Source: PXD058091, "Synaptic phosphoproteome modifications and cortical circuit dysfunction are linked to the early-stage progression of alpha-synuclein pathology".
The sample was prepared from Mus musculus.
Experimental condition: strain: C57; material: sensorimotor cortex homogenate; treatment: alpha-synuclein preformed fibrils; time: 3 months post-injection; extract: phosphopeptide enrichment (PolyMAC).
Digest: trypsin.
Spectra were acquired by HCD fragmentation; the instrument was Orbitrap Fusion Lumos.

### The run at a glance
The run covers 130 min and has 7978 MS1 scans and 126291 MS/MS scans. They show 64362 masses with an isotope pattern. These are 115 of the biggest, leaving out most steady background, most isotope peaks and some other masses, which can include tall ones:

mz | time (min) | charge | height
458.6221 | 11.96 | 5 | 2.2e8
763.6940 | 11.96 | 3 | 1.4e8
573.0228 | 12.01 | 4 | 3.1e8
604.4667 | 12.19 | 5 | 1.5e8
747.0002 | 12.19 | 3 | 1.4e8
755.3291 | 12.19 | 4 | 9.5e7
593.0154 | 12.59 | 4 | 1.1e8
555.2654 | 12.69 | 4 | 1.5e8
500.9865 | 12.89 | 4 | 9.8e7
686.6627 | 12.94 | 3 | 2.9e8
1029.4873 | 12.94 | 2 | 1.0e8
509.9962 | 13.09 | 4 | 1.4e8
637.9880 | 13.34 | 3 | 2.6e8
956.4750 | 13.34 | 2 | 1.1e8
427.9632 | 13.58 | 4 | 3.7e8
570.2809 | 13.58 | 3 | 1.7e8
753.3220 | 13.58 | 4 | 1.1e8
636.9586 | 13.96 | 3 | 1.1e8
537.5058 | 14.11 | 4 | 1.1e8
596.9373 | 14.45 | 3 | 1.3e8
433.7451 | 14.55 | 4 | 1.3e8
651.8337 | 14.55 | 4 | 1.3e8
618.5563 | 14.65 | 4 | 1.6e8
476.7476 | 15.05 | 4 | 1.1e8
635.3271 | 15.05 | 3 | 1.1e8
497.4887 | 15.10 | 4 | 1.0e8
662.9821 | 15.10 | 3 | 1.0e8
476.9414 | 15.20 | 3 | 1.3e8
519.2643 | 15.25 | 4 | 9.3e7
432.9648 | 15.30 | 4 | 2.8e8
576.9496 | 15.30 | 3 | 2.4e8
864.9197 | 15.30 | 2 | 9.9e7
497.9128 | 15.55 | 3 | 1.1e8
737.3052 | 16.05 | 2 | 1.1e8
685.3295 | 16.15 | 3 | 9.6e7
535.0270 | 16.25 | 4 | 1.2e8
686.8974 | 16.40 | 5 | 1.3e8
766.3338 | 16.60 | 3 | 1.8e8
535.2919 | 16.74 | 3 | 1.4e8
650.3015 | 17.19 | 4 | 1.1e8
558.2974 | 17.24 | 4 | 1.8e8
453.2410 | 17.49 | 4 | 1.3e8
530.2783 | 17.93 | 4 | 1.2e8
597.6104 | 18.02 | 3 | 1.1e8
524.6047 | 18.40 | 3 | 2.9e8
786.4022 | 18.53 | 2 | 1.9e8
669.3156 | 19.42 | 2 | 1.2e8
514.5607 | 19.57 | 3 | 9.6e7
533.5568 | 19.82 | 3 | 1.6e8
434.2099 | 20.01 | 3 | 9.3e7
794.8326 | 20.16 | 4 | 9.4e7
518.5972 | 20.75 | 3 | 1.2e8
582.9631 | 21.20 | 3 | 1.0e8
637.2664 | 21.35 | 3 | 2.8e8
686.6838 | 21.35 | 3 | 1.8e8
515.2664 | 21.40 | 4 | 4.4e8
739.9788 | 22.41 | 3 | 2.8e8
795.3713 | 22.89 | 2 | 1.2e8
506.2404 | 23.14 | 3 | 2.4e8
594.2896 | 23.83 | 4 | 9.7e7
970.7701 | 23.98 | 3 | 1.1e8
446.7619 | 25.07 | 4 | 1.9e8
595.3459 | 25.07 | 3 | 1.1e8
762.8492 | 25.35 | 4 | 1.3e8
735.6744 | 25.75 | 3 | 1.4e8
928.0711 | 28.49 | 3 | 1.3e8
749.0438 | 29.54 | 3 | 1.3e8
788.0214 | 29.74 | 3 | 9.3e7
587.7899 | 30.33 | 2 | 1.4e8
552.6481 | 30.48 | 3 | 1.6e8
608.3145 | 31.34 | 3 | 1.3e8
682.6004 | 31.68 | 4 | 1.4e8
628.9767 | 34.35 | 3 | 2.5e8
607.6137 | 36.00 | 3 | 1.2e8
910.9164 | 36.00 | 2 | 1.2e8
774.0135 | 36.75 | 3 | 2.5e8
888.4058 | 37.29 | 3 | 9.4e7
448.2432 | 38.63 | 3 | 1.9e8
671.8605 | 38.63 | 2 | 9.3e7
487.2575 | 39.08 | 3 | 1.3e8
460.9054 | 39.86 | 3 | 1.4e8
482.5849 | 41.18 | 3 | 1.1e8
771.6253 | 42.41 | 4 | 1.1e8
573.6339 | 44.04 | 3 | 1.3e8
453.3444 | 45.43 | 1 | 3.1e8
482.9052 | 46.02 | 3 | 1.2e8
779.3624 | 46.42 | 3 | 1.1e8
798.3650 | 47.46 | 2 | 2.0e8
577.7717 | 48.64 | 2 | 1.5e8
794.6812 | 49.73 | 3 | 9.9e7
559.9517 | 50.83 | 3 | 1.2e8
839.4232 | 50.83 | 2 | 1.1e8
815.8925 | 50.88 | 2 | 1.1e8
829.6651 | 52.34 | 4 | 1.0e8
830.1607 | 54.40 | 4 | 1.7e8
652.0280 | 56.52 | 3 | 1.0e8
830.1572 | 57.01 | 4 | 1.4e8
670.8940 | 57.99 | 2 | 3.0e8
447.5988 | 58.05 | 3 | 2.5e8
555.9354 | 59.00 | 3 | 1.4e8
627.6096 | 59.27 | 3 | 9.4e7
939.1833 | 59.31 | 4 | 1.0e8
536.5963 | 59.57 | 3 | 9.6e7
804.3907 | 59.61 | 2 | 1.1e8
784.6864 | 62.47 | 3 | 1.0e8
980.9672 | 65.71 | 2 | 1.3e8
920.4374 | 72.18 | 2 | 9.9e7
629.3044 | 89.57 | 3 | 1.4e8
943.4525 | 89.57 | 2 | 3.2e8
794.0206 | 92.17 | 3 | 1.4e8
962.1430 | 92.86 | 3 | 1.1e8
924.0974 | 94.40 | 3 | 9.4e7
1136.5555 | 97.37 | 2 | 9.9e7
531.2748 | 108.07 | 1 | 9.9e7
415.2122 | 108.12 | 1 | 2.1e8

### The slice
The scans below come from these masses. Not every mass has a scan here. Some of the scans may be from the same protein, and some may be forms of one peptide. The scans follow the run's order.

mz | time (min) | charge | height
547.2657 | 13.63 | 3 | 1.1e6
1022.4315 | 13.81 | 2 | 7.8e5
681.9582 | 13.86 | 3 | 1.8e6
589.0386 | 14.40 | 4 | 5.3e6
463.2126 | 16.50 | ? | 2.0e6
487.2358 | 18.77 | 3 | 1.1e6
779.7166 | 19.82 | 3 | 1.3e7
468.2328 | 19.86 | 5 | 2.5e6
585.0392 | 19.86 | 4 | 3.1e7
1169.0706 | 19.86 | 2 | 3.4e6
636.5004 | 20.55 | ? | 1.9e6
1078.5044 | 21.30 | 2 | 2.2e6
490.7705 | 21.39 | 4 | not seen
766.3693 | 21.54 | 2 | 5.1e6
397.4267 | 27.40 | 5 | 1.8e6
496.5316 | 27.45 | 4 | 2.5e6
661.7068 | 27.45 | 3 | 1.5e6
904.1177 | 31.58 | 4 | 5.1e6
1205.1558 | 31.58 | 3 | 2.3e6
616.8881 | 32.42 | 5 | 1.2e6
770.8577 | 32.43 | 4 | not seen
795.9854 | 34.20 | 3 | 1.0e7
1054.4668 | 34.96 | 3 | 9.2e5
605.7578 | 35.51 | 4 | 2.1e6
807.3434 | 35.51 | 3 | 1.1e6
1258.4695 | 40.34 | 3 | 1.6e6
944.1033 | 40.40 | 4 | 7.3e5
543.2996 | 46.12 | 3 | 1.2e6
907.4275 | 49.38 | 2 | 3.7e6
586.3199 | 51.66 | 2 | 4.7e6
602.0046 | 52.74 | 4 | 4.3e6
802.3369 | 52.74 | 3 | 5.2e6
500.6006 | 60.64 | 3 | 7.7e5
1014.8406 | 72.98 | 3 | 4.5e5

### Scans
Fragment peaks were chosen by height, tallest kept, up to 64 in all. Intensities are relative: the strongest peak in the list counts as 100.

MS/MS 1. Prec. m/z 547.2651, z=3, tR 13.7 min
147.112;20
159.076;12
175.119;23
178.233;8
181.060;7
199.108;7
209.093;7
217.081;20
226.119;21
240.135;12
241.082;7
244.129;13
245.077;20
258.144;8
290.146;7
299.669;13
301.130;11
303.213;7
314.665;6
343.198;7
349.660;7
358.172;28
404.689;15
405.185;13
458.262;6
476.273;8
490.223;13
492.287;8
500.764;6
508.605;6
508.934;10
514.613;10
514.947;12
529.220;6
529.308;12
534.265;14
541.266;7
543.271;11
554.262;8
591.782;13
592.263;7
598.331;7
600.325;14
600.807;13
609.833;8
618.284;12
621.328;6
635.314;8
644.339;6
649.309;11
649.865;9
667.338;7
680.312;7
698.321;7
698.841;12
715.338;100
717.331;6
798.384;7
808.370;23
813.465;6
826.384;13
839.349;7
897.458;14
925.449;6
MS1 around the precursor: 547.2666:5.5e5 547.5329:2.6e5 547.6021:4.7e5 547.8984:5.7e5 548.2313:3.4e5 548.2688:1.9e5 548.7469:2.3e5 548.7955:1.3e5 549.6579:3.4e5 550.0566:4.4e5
Labelled peaks:
y1	175.119
y2	290.146
y4	490.223
y5	618.284
y6	715.338
y6^2	358.172
b8	826.384
b9	925.449
y5-NH3^2	301.130
y6-NH3^2	349.660
b8-H2O	808.370
b8-H2O^2	404.689
b8-NH3^2	405.185
a8	798.384
a9	897.458
p-H2O^3	541.266
Candidate sequences:
1) QRGPDGQSVPQAEDR: 98%

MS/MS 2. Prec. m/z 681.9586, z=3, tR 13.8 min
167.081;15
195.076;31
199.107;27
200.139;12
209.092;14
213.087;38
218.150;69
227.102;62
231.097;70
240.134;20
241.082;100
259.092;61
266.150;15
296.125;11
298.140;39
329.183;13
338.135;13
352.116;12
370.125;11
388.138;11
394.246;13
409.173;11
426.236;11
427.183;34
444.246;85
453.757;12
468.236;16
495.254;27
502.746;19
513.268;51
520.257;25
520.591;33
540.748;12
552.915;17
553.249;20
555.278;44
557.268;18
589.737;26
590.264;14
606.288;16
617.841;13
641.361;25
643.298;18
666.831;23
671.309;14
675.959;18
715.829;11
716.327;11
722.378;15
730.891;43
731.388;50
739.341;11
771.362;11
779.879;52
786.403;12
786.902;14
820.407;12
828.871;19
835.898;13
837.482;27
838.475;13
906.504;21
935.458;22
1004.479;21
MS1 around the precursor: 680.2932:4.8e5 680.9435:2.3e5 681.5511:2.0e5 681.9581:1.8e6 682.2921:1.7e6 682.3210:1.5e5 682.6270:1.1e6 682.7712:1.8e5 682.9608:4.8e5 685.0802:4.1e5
Labelled peaks:
y2	218.150
y4	444.246
y6	739.341
y8	935.458
y8^2	468.236
y12^2	715.829
y14^2	828.871
y14^3	552.915
b2	259.092
b3	388.138
y2-H2O	200.139
y3-H2O	329.183
y4-H2O	426.236
y5-H3PO4	513.268
y6-H3PO4	641.361
y7-H2O	820.407
y8-H3PO4	837.482
y9-H3PO4	1004.479
y9-H3PO4^2	502.746
y11-H2O^2	671.309
y12-H3PO4^2	666.831
y14-H3PO4^2	779.879
b2-H2O	241.082
b3-H2O	370.125
a2	231.097
p-H2O^3	675.959
int(EP-CO)	199.107
int(EP-H2O)	209.092
int(EP)	227.102
int(PEA)	298.140
int(EPEA)	427.183
int(PEAEK)	555.278
y14^3 13C	553.249
y12^2 13C	716.327
Candidate sequences:
1) EEEPEAEKS[Phospho]PVKS[Phospho]PEAK: 99%

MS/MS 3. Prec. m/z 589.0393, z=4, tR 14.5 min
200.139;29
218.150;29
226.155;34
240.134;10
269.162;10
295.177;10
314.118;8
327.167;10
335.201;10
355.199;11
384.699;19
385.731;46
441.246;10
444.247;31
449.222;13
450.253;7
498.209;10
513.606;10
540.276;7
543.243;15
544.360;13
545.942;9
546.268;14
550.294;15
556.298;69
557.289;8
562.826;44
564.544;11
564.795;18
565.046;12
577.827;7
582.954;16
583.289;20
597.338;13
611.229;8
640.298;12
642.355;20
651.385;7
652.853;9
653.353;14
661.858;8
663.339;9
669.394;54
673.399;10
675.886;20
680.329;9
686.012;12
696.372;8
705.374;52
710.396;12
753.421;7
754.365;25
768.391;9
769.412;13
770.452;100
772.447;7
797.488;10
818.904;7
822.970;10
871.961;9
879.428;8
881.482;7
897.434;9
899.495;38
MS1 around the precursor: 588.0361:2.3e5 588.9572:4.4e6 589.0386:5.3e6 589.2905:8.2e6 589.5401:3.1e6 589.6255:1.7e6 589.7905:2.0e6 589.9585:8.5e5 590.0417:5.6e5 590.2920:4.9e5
Labelled peaks:
y2	218.150
y4	444.247
y6	669.394
y6^2	335.201
y7	797.488
y10^2	577.827
y12^2	675.886
y15^2	871.961
b2	200.139
b5	611.229
y6-H2O	651.385
y13-H3PO4^2	710.396
y15-H3PO4^2	822.970
b3-H3PO4	269.162
p-H3PO4^4	564.544
int(KPE)	355.199
p-H3PO4^4 13C	564.795
p-H3PO4^4 13C2	565.046
Candidate sequences:
1) AKS[Phospho]PM[Oxidation]PKS[Phospho]PVEEVKPKPEAK: 99%

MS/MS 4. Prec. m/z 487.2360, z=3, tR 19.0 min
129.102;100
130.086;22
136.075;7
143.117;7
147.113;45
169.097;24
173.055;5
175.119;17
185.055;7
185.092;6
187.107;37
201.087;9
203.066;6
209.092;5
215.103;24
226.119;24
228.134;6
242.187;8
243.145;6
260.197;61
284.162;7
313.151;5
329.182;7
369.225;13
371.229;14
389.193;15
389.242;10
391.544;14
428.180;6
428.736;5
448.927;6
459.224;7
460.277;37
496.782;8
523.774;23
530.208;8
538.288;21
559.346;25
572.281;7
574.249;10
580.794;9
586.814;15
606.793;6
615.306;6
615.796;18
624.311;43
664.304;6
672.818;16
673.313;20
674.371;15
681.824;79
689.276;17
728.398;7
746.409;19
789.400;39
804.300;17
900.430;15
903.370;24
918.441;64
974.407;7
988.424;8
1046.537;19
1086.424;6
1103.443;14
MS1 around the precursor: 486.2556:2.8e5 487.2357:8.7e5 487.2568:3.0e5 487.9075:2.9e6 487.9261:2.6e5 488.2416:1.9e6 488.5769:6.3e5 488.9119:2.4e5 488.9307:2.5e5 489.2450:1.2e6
Labelled peaks:
y1	175.119
y3	369.225
y10^2	538.288
y11^2	586.814
y11^3	391.544
b2	173.055
Candidate sequences:
1) DGDPPSSALNHPPR: 90%
Likely also present: VDSNKEDDVAELK, 3+, precursor 487.91. Ions: y1 147.113, b2 215.103, y2 260.197, y3 389.242, y4 460.277, y5 559.346, b6 673.313, y6 674.371, y7 789.400, b8 903.370, y8 918.441, y9 1046.537

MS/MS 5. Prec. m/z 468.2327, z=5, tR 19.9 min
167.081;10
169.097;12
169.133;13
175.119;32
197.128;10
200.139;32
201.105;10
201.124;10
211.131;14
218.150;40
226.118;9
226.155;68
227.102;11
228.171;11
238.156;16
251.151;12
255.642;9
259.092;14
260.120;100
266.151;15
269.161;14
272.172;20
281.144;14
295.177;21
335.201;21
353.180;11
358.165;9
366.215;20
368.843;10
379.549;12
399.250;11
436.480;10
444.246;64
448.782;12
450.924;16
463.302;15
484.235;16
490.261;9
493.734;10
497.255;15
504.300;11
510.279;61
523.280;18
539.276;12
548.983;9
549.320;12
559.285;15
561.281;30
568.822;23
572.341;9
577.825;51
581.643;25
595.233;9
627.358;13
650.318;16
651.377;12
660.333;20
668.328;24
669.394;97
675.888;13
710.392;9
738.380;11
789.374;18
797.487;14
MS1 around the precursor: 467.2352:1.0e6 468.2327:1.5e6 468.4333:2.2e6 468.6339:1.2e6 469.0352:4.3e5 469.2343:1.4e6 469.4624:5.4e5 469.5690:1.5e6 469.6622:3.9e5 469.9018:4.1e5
Relative to scan 3, the neutral mass is about 16.00 Da lighter. Recurring here: scan 3's b2, y2, y4, y6, y6^2, y7, y10^2 and y12^2. Moved by the same mass: scan 3's b5 to 595.233.
Labelled peaks:
y2	218.150
y4	444.246
y5	572.341
y6	669.394
y6^2	335.201
y7	797.487
y7^2	399.250
y8^2	448.782
y10^2	577.825
y11^2	627.358
y12^2	675.888
y12^3	450.924
y15^3	581.643
b2	200.139
b5	595.233
y2-NH3	201.124
y6-H2O	651.377
y9-H2O^2	504.300
y10-H2O^2	568.822
y13-H3PO4^2	710.392
b3-H3PO4	269.161
b4-H3PO4	366.215
b5-H3PO4	497.255
b9-H3PO4^2	493.734
int(PV-CO)	169.133
int(PV)	197.128
int(PK)	226.155
int(PE)	227.102
int(VK)	228.171
int(EE)	259.092
Candidate sequences:
1) AKS[Phospho]PMPKS[Phospho]PVEEVKPKPEAK: 99%

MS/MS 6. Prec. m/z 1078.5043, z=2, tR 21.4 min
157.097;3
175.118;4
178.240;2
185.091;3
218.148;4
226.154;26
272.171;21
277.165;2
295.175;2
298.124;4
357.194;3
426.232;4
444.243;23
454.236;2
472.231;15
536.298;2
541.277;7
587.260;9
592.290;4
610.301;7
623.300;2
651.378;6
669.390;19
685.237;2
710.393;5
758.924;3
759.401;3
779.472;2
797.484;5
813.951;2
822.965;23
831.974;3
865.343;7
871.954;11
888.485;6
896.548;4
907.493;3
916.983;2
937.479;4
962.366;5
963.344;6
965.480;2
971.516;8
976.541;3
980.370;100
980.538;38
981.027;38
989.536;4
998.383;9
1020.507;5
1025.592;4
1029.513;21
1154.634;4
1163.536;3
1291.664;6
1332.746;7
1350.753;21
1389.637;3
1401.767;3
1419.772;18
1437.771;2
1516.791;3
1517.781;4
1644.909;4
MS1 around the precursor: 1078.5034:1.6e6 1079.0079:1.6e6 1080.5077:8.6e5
Labelled peaks:
y2	218.148
y4	444.243
y6	669.390
y7	797.484
y8	896.548
y9	1025.592
y10	1154.634
y12	1350.753
y15^2	871.954
y16^2	937.479
y4-H2O	426.232
y6-H2O	651.378
y7-H2O	779.472
y12-H2O	1332.746
y13-H3PO4	1419.772
y13-H3PO4^2	710.393
y15-H3PO4	1644.909
y15-H3PO4^2	822.965
y16-H3PO4^2	888.485
int(MPK)	357.194
Candidate sequences:
1) S[Phospho]P[Oxidation]MPKS[Phospho]PVEEVKPKPEAK at M+2: 55%
2) S[Phospho]PM[Oxidation]PKS[Phospho]PVEEVKPKPEAK at M+2: 45%
Localization is not certain.

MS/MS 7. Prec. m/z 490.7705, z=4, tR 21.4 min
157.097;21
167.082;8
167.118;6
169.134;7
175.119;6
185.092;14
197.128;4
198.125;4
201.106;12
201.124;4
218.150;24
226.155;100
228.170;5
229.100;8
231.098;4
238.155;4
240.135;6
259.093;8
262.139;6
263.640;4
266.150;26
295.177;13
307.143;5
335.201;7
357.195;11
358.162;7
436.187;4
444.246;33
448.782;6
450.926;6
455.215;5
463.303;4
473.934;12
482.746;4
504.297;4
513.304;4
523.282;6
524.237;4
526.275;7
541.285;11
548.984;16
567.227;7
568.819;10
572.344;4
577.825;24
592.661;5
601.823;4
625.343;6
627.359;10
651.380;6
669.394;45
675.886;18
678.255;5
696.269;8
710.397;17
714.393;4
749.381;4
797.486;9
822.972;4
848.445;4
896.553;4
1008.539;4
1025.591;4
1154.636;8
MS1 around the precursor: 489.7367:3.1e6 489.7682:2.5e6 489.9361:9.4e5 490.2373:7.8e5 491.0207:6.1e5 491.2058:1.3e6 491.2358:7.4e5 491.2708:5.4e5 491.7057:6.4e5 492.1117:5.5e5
Relative to scan 5, this peptide measures about 377.07 Da lighter. Recurring here: that scan's y6, y6^2, y7, y8^2, y10^2, y11^2, y12^2 and y12^3.
Labelled peaks:
y2	218.150
y4	444.246
y5	572.344
y6	669.394
y6^2	335.201
y7	797.486
y8	896.553
y8^2	448.782
y9	1025.591
y9^2	513.304
y10	1154.636
y10^2	577.825
y11^2	627.359
y12^2	675.886
y12^3	450.926
y13^2	710.397
y13^3	473.934
y15^2	822.972
y15^3	548.984
y16^3	592.661
b2	185.092
b5	541.285
y2-NH3	201.124
y6-H2O	651.380
y9-H2O^2	504.297
y10-H2O^2	568.819
b2-H2O	167.082
b5-H2O^2	262.139
a2	157.097
int(PV-CO)	169.134
int(PV)	197.128
int(KS[Dehydrated])	198.125
int(PM-CO)	201.106
int(PK)	226.155
int(VK)	228.170
int(PM)	229.100
int(EE-CO)	231.098
int(EE)	259.093
int(S[Dehydrated]PV)	266.150
int(PKS[Dehydrated])	295.177
int(MPK)	357.195
int(VEE)	358.162
int(PVEE)	455.215
Candidate sequences:
1) SPMPKS[Dehydrated]PVEEVKPKPEAK: 90%

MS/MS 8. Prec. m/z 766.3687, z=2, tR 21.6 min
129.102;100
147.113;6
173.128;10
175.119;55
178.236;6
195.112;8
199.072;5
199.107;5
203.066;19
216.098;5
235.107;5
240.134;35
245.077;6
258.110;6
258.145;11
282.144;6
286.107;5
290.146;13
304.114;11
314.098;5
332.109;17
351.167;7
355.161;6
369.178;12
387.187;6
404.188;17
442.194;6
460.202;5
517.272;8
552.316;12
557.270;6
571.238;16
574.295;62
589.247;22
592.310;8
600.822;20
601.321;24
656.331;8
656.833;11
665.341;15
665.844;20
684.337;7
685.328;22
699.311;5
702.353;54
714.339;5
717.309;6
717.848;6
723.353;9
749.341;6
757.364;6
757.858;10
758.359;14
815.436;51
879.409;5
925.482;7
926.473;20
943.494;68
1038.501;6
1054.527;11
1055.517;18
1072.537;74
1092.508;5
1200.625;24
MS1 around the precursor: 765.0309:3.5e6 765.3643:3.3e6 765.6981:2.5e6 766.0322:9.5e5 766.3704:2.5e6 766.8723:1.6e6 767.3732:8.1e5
Labelled peaks:
y1	175.119
y2	290.146
y3	404.188
y4	517.272
y5	574.295
y6	702.353
y7	815.436
y8	943.494
y9	1072.537
y10	1200.625
y10^2	600.822
y11^2	665.341
b2	203.066
b3	332.109
b4	460.202
b5	589.247
b6	717.309
y5-NH3	557.270
y6-H2O	684.337
y6-NH3	685.328
y8-H2O	925.482
y8-NH3	926.473
y9-H2O	1054.527
y9-NH3	1055.517
y10-NH3^2	592.310
y11-H2O^2	656.331
y11-NH3^2	656.833
y12-NH3^2	714.339
b3-H2O	314.098
b4-H2O	442.194
b5-H2O	571.238
a3	304.114
p-H2O^2	757.364
p-NH3^2	757.858
int(EK-H2O)	240.134
int(N[Deamidated]E)	245.077
int(EQ)	258.110
int(EK)	258.145
int(EKE-H2O)	369.178
int(EKE)	387.187
y10^2 13C	601.321
y11^2 13C	665.844
p-NH3^2 13C	758.359
Candidate sequences:
1) SN[Deamidated]EKEQLQGLNDR: 98%

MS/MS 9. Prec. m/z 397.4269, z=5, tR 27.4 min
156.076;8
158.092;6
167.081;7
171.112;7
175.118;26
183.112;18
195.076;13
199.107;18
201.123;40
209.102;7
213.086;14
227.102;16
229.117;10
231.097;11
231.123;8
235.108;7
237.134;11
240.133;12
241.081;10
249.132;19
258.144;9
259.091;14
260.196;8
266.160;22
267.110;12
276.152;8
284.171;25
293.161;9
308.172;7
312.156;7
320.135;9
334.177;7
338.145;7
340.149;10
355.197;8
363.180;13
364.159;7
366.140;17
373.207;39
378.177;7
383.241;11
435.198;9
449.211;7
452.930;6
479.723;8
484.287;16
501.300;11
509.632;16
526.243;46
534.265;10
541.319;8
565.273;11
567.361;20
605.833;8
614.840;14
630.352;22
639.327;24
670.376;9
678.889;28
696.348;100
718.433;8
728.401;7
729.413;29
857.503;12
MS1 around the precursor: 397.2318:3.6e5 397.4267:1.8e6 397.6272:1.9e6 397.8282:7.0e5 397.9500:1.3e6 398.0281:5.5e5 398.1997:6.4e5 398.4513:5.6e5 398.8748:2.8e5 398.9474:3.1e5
Labelled peaks:
y2	276.152
y3	373.207
y4	501.300
y5	630.352
y6	729.413
y7	857.503
y10^2	614.840
y11^2	678.889
y11^3	452.930
y13^3	509.632
b2	229.117
y2-H2O	258.144
y3-H2O	355.197
y9-H2O^2	541.319
y10-H2O^2	605.833
y11-NH3^2	670.376
b3-H2O	340.149
a2	201.123
Candidate sequences:
1) VEEVAVKEEIKVEKPEK: 99%

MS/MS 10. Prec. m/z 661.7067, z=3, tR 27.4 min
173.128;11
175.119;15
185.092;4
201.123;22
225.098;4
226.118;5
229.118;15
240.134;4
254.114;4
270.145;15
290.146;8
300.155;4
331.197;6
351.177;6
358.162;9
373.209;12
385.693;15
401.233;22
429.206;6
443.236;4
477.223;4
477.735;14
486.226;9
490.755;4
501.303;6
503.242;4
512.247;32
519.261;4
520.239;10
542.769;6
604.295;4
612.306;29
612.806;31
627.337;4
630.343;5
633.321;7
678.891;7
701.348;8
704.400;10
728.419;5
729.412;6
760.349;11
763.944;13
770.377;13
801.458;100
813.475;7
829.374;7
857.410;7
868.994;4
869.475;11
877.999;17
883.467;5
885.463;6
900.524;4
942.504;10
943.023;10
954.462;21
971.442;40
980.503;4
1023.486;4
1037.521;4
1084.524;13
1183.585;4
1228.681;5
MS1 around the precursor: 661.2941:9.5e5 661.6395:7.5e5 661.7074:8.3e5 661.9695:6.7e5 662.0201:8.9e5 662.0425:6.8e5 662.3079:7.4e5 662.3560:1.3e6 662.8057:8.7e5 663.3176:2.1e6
Same neutral mass as scan 9, in a different charge state and at about the same time. Recurring here: that scan's b2, y3, y4, y5, y6 and y11^2.
Labelled peaks:
y3	373.209
y4	501.303
y5	630.343
y6	729.412
y10	1228.681
y11^2	678.891
y12^2	728.419
y13^2	763.944
y14^2	813.475
y15^2	877.999
b2	229.118
b3	358.162
b6	627.337
y15-H2O^2	868.994
a2	201.123
int(EVA)	300.155
Candidate sequences:
1) VEEVAVKEEIKVEKPEK: 99%
Likely also present: AASGTKEDPNLVPSISNKR, 3+, precursor 662.02. Ions: y1 175.119, b8 760.349, y7 801.458, y8 900.524, b10 971.442, b11 1084.524

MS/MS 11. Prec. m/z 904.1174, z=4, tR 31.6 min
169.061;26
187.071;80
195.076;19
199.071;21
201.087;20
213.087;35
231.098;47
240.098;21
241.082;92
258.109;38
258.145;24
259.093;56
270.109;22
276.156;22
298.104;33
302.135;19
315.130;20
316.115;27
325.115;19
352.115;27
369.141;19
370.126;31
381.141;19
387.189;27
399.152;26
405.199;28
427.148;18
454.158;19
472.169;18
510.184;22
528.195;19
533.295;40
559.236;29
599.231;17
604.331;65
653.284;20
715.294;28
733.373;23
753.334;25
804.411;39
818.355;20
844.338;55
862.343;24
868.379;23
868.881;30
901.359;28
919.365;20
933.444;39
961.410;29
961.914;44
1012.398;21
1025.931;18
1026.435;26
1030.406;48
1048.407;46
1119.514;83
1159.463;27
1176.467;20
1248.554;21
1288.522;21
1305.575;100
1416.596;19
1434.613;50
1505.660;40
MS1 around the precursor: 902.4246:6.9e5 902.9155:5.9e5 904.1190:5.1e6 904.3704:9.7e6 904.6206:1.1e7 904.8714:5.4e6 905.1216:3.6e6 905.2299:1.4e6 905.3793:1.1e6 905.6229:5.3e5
Labelled peaks:
y2	276.156
y3	405.199
y4	533.295
y5	604.331
y6	733.373
y7	804.411
y8	933.444
y10	1119.514
y11	1248.554
y12	1305.575
y13	1434.613
y14	1505.660
y14^2	753.334
y16^2	868.379
y18^2	961.410
y19^2	1025.931
b2	187.071
b8	862.343
b9	919.365
b10	1048.407
b11	1176.467
y2-H2O	258.145
y3-H2O	387.189
b2-H2O	169.061
b5-H2O	472.169
b7-H2O	715.294
b8-H2O	844.338
b9-H2O	901.359
b10-H2O	1030.406
int(EA)	201.087
int(ET-H2O)	213.087
int(ET)	231.098
int(EQ-H2O)	240.098
int(EE-H2O)	241.082
int(EQ)	258.109
int(EE)	259.093
int(EGE-H2O)	298.104
int(TEA)	302.135
int(GEQ)	315.130
int(EGE)	316.115
y16^2 13C	868.881
y18^2 13C	961.914
y19^2 13C	1026.435
Candidate sequences:
1) EGSSEKDEGEQEEEEGETEAEGEGEEAEAKEEK: 99%

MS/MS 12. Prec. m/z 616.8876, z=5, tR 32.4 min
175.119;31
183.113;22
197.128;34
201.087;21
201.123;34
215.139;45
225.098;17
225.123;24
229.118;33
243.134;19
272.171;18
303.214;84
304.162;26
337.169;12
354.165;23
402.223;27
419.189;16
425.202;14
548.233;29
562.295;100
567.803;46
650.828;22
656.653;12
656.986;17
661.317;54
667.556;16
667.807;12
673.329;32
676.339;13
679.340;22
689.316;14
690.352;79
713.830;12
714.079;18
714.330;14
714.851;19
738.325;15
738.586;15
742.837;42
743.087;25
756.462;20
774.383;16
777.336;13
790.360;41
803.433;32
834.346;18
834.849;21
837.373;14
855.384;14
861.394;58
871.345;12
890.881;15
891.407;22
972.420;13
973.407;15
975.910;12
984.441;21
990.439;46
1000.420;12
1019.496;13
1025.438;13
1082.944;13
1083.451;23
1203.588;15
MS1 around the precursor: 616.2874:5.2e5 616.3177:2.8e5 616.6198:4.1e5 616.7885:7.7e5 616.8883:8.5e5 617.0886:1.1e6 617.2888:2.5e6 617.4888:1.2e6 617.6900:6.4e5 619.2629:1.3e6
Labelled peaks:
y1	175.119
y2	303.214
y5	562.295
y6	690.352
y7	803.433
y7^2	402.223
y9	1019.496
y11	1203.588
y12^2	650.828
y13^2	679.340
y14^2	714.851
y17^2	891.407
y19^3	656.653
b2	229.118
b8	855.384
b9	984.441
b17^2	890.881
y6-NH3	673.329
y6-NH3^2	337.169
y15-H2O^2	774.383
b8-H2O	837.373
b8-H2O^2	419.189
b10-H2O^2	548.233
a2	201.123
int(EL-CO)	215.139
int(SH)	225.098
int(EL-H2O)	225.123
int(EL)	243.134
y19^3 13C	656.986
Candidate sequences:
1) LDVSHSDTEESVTDHAGPPSSELQGSDKR: 99%

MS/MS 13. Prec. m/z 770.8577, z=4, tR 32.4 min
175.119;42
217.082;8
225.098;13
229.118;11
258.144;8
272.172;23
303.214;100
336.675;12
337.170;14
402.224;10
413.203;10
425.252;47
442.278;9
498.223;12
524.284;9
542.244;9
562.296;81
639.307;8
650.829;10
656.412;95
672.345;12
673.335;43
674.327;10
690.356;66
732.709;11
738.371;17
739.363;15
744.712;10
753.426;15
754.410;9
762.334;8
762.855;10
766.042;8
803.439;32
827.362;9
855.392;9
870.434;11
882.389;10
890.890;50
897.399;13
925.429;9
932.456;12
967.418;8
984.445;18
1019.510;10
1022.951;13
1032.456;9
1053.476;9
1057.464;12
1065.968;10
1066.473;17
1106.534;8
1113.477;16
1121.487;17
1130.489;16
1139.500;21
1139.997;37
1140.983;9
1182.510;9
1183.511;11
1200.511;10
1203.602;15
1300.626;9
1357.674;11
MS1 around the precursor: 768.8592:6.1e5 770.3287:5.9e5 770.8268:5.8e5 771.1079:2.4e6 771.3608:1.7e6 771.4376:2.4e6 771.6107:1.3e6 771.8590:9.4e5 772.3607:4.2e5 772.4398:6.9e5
The same neutral mass as scan 12, in a different charge state and at about the same time. Recurring here: scan 12's y2, y5, y6, y7, y7^2, y9, y11 and y12^2.
Labelled peaks:
y1	175.119
y2	303.214
y5	562.296
y6	690.356
y7	803.439
y7^2	402.224
y9	1019.510
y10	1106.534
y11	1203.602
y12	1300.626
y12^2	650.829
y13	1357.674
b2	229.118
b6	639.307
b8	855.392
b9	984.445
b10	1113.477
b11	1200.511
b17^2	890.890
b22^2	1139.500
y6-H2O	672.345
y6-NH3	673.335
y6-H2O^2	336.675
y6-NH3^2	337.170
y18-NH3^2	932.456
b11-H2O	1182.510
b21-H2O^2	1065.968
b22-H2O^2	1130.489
int(DT)	217.082
int(SH)	225.098
int(PPSSE)	498.223
b21-H2O^2 13C	1066.473
b22^2 13C	1139.997
b11-H2O 13C	1183.511
Candidate sequences:
1) LDVSHSDTEESVTDHAGPPSSELQGSDKR: 99%

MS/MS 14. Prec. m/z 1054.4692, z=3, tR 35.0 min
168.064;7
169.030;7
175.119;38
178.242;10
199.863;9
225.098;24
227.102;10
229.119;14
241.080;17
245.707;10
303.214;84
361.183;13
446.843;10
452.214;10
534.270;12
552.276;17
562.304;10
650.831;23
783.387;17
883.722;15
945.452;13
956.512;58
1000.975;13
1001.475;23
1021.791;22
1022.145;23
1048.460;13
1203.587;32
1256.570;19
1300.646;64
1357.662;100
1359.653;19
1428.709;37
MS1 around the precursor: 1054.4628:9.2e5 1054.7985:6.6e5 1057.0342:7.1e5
Labelled peaks:
y1	175.119
y2	303.214
y5	562.304
y11	1203.587
y12	1300.646
y12^2	650.831
y13	1357.662
y14	1428.709
y15^2	783.387
b2	229.119
b5	552.276
b5-H2O	534.270
p-NH3^3	1048.460
int(SH)	225.098
Candidate sequences:
1) LDVSHSDTEES[Phospho]VTDHAGPPSSELQGSDKR at M+1: 30%
2) LDVSHSDT[Phospho]EESVTDHAGPPSSELQGSDKR at M+1: 20%
3) LDVSHS[Phospho]DTEESVTDHAGPPSSELQGSDKR at M+1: 20%
4) LDVSHSDTEESVT[Phospho]DHAGPPSSELQGSDKR at M+1: 15%
Localization is not certain.

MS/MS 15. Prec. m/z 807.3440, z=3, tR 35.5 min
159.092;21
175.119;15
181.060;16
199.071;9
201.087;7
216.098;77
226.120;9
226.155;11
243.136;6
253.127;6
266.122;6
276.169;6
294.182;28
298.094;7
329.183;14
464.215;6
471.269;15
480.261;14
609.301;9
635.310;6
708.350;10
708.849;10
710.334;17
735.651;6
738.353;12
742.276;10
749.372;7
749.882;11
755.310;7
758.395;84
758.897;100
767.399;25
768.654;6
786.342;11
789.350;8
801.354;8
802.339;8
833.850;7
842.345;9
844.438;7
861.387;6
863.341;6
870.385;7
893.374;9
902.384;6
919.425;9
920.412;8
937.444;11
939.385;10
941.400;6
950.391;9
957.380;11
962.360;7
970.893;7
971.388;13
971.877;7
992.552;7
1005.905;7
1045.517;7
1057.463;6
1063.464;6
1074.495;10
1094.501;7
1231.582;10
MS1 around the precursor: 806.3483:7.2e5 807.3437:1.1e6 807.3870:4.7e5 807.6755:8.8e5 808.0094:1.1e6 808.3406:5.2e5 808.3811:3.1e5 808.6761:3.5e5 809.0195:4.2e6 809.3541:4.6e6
Labelled peaks:
y2	294.182
y3	480.261
y4	609.301
y5	738.353
y7	937.444
y8	1074.495
b2	216.098
b3	329.183
b6	755.310
b7	842.345
b8	957.380
b12^2	742.276
b16^2	970.893
y2-H2O	276.169
y7-H2O	919.425
y7-NH3	920.412
y8-NH3	1057.463
y14-NH3^2	893.374
b2-NH3	199.071
b16-NH3^2	962.360
Imm-W	159.092
b16^2 13C	971.388
Candidate sequences:
1) SQLEC[Carbamidomethyl]HSDQNM[Oxidation]HQAEEWFK: 99%

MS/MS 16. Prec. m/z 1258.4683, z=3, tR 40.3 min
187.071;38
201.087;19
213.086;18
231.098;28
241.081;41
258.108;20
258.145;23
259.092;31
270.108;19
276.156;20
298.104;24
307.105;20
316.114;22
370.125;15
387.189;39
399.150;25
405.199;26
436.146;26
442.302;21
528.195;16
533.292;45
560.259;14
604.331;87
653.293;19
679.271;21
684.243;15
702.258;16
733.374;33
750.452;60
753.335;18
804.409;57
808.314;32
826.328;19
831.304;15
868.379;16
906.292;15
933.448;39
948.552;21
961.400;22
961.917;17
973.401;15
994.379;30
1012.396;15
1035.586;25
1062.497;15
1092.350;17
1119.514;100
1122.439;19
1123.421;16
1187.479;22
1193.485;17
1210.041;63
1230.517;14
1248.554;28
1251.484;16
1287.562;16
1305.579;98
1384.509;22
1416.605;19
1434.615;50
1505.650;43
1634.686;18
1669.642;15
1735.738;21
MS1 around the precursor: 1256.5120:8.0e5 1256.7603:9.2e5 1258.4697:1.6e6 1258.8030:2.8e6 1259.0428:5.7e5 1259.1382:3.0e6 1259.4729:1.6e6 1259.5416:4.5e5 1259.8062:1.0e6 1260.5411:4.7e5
Compared with scan 11, this peptide measures about 159.94 Da heavier. Recurring here: that scan's y10, y11, y12, y13, y14, y14^2, y16^2 and y18^2.
Labelled peaks:
y2	276.156
y3	405.199
y4	533.292
y5	604.331
y6	733.374
y7	804.409
y8	933.448
y9	1062.497
y10	1119.514
y10^2	560.259
y11	1248.554
y12	1305.579
y12^2	653.293
y13	1434.615
y14	1505.650
y14^2	753.335
y15	1634.686
y16	1735.738
y16^2	868.379
y18^2	961.400
b2	187.071
y2-H2O	258.145
y3-H2O	387.189
y12-H2O	1287.562
y13-H2O	1416.605
b12-H3PO4^2	684.243
b16-H3PO4^2	906.292
int(EA)	201.087
int(ET-H2O)	213.086
int(ET)	231.098
int(EE-H2O)	241.081
int(EQ)	258.108
int(EE)	259.092
int(EGE-H2O)	298.104
int(EGE)	316.114
Candidate sequences:
1) EGS[Phospho]S[Phospho]EKDEGEQEEEEGETEAEGEGEEAEAKEEK: 99%

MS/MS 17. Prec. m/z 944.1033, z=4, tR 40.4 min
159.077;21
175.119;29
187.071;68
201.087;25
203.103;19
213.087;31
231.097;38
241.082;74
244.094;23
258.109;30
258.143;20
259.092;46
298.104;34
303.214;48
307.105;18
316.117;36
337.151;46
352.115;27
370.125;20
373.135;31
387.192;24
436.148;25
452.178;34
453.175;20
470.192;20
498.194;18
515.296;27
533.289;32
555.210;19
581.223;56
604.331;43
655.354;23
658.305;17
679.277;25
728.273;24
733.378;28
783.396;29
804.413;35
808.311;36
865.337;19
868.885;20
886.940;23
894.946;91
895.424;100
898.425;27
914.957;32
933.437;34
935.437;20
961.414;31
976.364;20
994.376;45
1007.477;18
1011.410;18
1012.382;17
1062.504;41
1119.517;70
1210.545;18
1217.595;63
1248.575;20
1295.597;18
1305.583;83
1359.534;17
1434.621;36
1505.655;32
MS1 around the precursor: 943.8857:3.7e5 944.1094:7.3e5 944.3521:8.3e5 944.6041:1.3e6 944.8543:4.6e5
The same neutral mass as scan 16, in a different charge state and at about the same time. Recurring here: scan 16's y8, y9, y10, y11, y12, y13, y14 and y18^2.
Labelled peaks:
y3^2	203.103
y4	533.289
y5	604.331
y6	733.378
y7	804.413
y8	933.437
y9	1062.504
y10	1119.517
y11	1248.575
y12	1305.583
y13	1434.621
y14	1505.655
y18^2	961.414
b2	187.071
y2-H2O	258.143
y3-H2O	387.192
a2	159.077
int(GEG)	244.094
int(AEG)	258.109
int(EGE-H2O)	298.104
int(EGE)	316.117
int(EGEG)	373.135
Candidate sequences:
1) EGS[Phospho]S[Phospho]EKDEGEQEEEEGETEAEGEGEEAEAKEEK: 85%

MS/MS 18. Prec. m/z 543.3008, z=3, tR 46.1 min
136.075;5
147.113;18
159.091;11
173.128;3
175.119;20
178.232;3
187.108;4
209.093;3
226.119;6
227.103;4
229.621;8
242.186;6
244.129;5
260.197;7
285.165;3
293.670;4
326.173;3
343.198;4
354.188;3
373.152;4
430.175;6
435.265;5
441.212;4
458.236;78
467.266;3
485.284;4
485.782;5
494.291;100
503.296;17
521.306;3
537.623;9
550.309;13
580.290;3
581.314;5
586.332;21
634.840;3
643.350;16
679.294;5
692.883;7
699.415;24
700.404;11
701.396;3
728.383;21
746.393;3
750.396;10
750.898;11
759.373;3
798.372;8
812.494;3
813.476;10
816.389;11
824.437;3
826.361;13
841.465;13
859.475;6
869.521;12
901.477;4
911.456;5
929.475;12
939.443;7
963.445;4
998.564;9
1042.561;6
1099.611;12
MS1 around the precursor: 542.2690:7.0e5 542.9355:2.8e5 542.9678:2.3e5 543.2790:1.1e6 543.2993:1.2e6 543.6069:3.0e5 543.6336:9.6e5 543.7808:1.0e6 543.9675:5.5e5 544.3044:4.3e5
Labelled peaks:
y1	175.119
y4	458.236
y4^2	229.621
y5	586.332
y5^2	293.670
y6	699.415
y7	812.494
y8	869.521
y8^2	435.265
y9	998.564
y10	1099.611
y10^2	550.309
y11^2	643.350
y12^2	692.883
y13^2	750.396
b2	244.129
b3	343.198
b6	759.373
b7	816.389
b8	929.475
b9	1042.561
y4-NH3	441.212
y11-NH3^2	634.840
b2-H2O	226.119
b2-NH3	227.103
b3-NH3	326.173
b7-H2O	798.372
b8-H2O	911.456
a8	901.477
p-NH3^3	537.623
int(LK)	242.186
Imm-W	159.091
y13^2 13C	750.898
Candidate sequences:
1) KDVWTEGILKPADR: 99%

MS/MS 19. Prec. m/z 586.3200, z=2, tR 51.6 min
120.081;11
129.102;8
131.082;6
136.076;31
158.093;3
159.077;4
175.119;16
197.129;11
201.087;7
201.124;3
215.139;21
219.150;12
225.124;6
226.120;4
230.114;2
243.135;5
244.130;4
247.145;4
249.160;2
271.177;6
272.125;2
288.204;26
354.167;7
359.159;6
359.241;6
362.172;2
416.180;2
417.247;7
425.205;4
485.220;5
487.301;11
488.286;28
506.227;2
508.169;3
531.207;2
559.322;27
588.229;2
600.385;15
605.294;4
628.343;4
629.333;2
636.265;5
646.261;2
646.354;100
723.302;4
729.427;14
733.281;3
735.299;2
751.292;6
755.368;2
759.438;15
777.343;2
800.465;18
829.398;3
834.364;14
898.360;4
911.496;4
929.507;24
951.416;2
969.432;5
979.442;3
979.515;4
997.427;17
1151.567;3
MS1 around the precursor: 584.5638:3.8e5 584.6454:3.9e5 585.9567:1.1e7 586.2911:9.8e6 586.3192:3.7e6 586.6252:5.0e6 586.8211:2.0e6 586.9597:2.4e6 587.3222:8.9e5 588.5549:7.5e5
Labelled peaks:
y1	175.119
y2	288.204
y3	359.241
y4	487.301
y5	600.385
y6	729.427
y7	800.465
y8	929.507
b2	243.135
y1-NH3	158.093
y2-NH3	271.177
y8-H2O	911.496
b2-H2O	225.124
b3-H2O	354.167
b4-H2O	425.205
b9-H2O	979.515
a2	215.139
Candidate sequences:
1) EIEAEIQALR: 99%

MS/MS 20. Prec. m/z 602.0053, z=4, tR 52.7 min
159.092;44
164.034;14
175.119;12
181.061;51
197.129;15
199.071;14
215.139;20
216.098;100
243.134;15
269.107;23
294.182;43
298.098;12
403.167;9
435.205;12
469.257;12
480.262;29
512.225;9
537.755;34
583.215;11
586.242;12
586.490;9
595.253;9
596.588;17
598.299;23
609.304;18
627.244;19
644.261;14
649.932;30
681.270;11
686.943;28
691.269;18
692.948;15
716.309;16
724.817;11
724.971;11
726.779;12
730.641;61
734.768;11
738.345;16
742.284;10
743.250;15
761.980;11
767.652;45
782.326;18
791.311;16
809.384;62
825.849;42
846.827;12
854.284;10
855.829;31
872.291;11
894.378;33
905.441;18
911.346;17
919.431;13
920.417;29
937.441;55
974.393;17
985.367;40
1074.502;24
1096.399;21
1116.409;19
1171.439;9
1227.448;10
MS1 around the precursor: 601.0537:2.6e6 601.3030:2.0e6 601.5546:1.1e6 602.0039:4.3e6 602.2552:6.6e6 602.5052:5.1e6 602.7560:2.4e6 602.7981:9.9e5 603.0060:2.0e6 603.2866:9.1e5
Compared with scan 15, the neutral mass is about 15.02 Da lighter. Recurring here: that scan's b2, y2, y3, y4, y5, y7 and y8.
Labelled peaks:
y2	294.182
y3	480.262
y4	609.304
y5	738.345
y6	809.384
y7	937.441
y8	1074.502
y8^2	537.755
y11^2	724.817
y12^2	782.326
y13^2	825.849
y14^2	894.378
y14^3	596.588
y15^2	974.393
y15^3	649.932
y16^3	692.948
y17^3	730.641
b2	216.098
y7-H2O	919.431
y7-NH3	920.417
y11-NH3^2	716.309
b2-NH3	199.071
int(LE-CO)	215.139
int(LE)	243.134
int(MH)	269.107
int(C[Carbamidomethyl]H)	298.098
int(LEC[Carbamidomethyl])	403.167
Imm-W	159.092
Candidate sequences:
1) SQLEC[Carbamidomethyl]HSDQN[Deamidated]MHQAEEWFK: 80%
2) SQLEC[Carbamidomethyl]HSDQ[Deamidated]NMHQAEEWFK: 20%
Localization is not certain.

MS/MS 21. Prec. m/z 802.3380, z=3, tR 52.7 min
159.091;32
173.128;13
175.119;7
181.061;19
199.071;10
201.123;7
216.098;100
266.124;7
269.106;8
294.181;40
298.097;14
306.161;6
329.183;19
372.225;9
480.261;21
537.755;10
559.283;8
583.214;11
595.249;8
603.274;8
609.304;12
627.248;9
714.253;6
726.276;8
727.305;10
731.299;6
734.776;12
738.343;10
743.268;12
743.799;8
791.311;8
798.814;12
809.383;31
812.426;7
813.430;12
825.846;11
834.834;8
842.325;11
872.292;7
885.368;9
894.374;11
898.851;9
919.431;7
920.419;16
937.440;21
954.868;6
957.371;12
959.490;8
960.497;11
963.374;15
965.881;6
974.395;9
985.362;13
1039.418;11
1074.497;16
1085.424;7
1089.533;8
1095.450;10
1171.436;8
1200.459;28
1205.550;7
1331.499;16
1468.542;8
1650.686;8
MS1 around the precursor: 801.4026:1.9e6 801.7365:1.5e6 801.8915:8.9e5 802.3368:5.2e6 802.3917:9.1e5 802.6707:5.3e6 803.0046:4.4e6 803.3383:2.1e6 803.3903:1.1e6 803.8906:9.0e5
Relative to scan 15, this peptide measures about 15.02 Da lighter. Shared peaks include that scan's b3, b8, y2, y3, y4, y5, y7 and y8. Shifted by that mass, divided by the ion's charge: that scan's b12^2 to 734.776, b16^2 to 963.374.
Labelled peaks:
y2	294.181
y3	480.261
y4	609.304
y5	738.343
y6	809.383
y7	937.440
y8	1074.497
y8^2	537.755
y9	1205.550
y9^2	603.274
y13	1650.686
y13^2	825.846
y14^2	894.374
y15^2	974.395
y17^2	1095.450
b2	216.098
b3	329.183
b8	957.371
b9	1085.424
b10	1200.459
b11	1331.499
b12	1468.542
b12^2	734.776
b13^2	798.814
b15^2	898.851
b16^2	963.374
y7-H2O	919.431
y7-NH3	920.419
y14-H2O^2	885.368
y15-NH3^2	965.881
b2-NH3	199.071
b12-NH3^2	726.276
b16-NH3^2	954.868
int(HQ)	266.124
int(MH)	269.106
int(C[Carbamidomethyl]H)	298.097
Imm-W	159.091
Candidate sequences:
1) SQLEC[Carbamidomethyl]HSDQN[Deamidated]MHQAEEWFK: 95%

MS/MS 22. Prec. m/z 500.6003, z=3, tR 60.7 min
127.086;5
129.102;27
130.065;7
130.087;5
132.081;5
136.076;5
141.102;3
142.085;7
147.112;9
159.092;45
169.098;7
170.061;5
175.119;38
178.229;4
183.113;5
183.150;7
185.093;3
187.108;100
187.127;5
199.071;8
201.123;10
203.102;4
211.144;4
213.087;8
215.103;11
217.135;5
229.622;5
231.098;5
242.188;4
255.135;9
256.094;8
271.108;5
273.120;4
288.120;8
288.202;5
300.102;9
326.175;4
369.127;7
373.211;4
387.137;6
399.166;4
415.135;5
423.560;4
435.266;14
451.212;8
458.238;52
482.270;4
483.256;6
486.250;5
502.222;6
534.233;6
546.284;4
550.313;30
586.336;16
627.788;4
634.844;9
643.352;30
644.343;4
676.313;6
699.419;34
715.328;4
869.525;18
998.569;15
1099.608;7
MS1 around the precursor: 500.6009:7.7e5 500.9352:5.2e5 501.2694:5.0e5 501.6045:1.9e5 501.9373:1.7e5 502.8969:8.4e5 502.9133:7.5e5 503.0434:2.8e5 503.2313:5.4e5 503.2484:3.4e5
Relative to scan 18, the neutral mass is about 128.10 Da lighter. Recurring here: that scan's y5, y6, y8, y8^2, y9, y10, y10^2 and y11^2. Moved by the same mass: scan 18's b3 to 215.103 (b2 here).
Labelled peaks:
y1	175.119
y4	458.238
y4^2	229.622
y5	586.336
y6	699.419
y8	869.525
y8^2	435.266
y9	998.569
y10	1099.608
y10^2	550.313
y11^2	643.352
b2	215.103
y2-NH3	273.120
y11-NH3^2	634.844
a2	187.108
int(PA-CO)	141.102
int(PA)	169.098
int(TE-CO)	203.102
int(TE-H2O)	213.087
int(TE)	231.098
int(LK)	242.188
int(TEG)	288.120
Imm-W	159.092
Candidate sequences:
1) DVWTEGILKPADR: 99%

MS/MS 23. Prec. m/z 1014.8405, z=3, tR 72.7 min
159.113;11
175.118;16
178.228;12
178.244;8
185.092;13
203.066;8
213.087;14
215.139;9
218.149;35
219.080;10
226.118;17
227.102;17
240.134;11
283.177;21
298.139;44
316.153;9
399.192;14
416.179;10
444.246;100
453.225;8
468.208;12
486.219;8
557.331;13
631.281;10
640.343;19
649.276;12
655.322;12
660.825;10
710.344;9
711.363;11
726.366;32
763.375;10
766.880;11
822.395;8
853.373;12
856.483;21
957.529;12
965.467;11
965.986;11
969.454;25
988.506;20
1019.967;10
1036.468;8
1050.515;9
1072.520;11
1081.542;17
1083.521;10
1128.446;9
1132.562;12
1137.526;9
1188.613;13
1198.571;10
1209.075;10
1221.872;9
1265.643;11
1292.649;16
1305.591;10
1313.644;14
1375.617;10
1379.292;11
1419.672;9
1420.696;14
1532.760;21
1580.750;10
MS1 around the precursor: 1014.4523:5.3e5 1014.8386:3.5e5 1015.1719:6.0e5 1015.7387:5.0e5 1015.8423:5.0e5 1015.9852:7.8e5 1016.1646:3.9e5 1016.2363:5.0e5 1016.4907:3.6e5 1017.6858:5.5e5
Labelled peaks:
y2	218.149
y4	444.246
y5	557.331
y8	856.483
y9	957.529
y12	1265.643
y14^2	726.366
y15	1580.750
y19^2	988.506
y21^2	1081.542
y23^2	1188.613
y25^2	1313.644
y27^2	1420.696
b2	203.066
b3	316.153
y21-H2O^2	1072.520
b3-H2O	298.139
b4-H2O	399.192
b5-H2O	486.219
b6-H2O	649.276
int(IT)	215.139
int(EP)	227.102
int(PGK)	283.177
Candidate sequences:
1) DSITSYLTGEPGKIEAN[Deamidated]GNHTAEVIPEAK: 90%

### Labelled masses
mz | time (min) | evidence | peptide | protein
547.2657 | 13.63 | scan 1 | QRGPDGQSVPQAEDR | Ank3
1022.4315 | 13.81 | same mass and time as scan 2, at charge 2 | EEEPEAEKS[Phospho]PVKS[Phospho]PEAK | Nefm
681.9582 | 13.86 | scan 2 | EEEPEAEKS[Phospho]PVKS[Phospho]PEAK | Nefm
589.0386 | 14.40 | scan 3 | AKS[Phospho]PM[Oxidation]PKS[Phospho]PVEEVKPKPEAK | Nefm
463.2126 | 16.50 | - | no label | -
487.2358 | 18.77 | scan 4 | DGDPPSSALNHPPR | Ank3
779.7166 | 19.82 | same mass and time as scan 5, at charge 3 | AKS[Phospho]PMPKS[Phospho]PVEEVKPKPEAK | Nefm
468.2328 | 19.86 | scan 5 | AKS[Phospho]PMPKS[Phospho]PVEEVKPKPEAK | Nefm
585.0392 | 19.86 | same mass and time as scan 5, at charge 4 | AKS[Phospho]PMPKS[Phospho]PVEEVKPKPEAK | Nefm
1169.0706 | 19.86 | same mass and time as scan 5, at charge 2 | AKS[Phospho]PMPKS[Phospho]PVEEVKPKPEAK | Nefm
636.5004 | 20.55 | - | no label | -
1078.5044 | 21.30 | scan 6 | S[Phospho]P[Oxidation]MPKS[Phospho]PVEEVKPKPEAK at M+2 (site uncertain) | Nefm
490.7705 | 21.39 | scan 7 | SPMPKS[Dehydrated]PVEEVKPKPEAK | Nefm
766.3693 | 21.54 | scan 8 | SN[Deamidated]EKEQLQGLNDR | Nefm
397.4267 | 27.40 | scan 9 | VEEVAVKEEIKVEKPEK | Nefm
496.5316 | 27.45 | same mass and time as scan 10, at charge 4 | VEEVAVKEEIKVEKPEK | Nefm
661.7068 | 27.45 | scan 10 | VEEVAVKEEIKVEKPEK | Nefm
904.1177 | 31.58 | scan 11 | EGSSEKDEGEQEEEEGETEAEGEGEEAEAKEEK | Nefm
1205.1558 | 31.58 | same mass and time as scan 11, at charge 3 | EGSSEKDEGEQEEEEGETEAEGEGEEAEAKEEK | Nefm
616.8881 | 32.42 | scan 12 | LDVSHSDTEESVTDHAGPPSSELQGSDKR | Ank3
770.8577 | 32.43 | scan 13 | LDVSHSDTEESVTDHAGPPSSELQGSDKR | Ank3
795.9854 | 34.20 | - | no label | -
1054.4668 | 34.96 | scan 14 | LDVSHSDTEES[Phospho]VTDHAGPPSSELQGSDKR at M+1 (only a guess) | Ank3, if the peptide is right
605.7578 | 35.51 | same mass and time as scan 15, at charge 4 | SQLEC[Carbamidomethyl]HSDQNM[Oxidation]HQAEEWFK | Nefm
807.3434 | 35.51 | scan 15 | SQLEC[Carbamidomethyl]HSDQNM[Oxidation]HQAEEWFK | Nefm
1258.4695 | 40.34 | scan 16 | EGS[Phospho]S[Phospho]EKDEGEQEEEEGETEAEGEGEEAEAKEEK | Nefm
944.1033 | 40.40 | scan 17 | EGS[Phospho]S[Phospho]EKDEGEQEEEEGETEAEGEGEEAEAKEEK | Nefm
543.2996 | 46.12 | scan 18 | KDVWTEGILKPADR | Ank3
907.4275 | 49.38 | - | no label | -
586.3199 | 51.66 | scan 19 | EIEAEIQALR | Nefm
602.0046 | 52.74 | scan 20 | SQLEC[Carbamidomethyl]HSDQN[Deamidated]MHQAEEWFK (site uncertain) | Nefm
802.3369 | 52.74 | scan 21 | SQLEC[Carbamidomethyl]HSDQN[Deamidated]MHQAEEWFK | Nefm
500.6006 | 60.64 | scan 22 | DVWTEGILKPADR | Ank3
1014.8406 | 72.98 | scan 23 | DSITSYLTGEPGKIEAN[Deamidated]GNHTAEVIPEAK | Ank3

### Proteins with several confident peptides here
- Scans 1, 4, 12, 13, 18, 22 and 23: 6 peptides of 480-kDa ankyrinG (Ank3, W6PPR4). These scans cover residues 2463-2491, 2640-2654, 2927-2940, 3415-3428 and 4190-4218 of its 4332 residues. Scan 14 may belong here too.
- Scans 2, 3, 5, 6, 7, 8, 9, 10, 11, 15, 16, 17, 19, 20 and 21: 8 peptides of Neurofilament medium polypeptide (Nefm, P08553). These scans cover residues 97-109, 126-135, 273-291, 494-510, 548-580 and 586-622 of its 848 residues.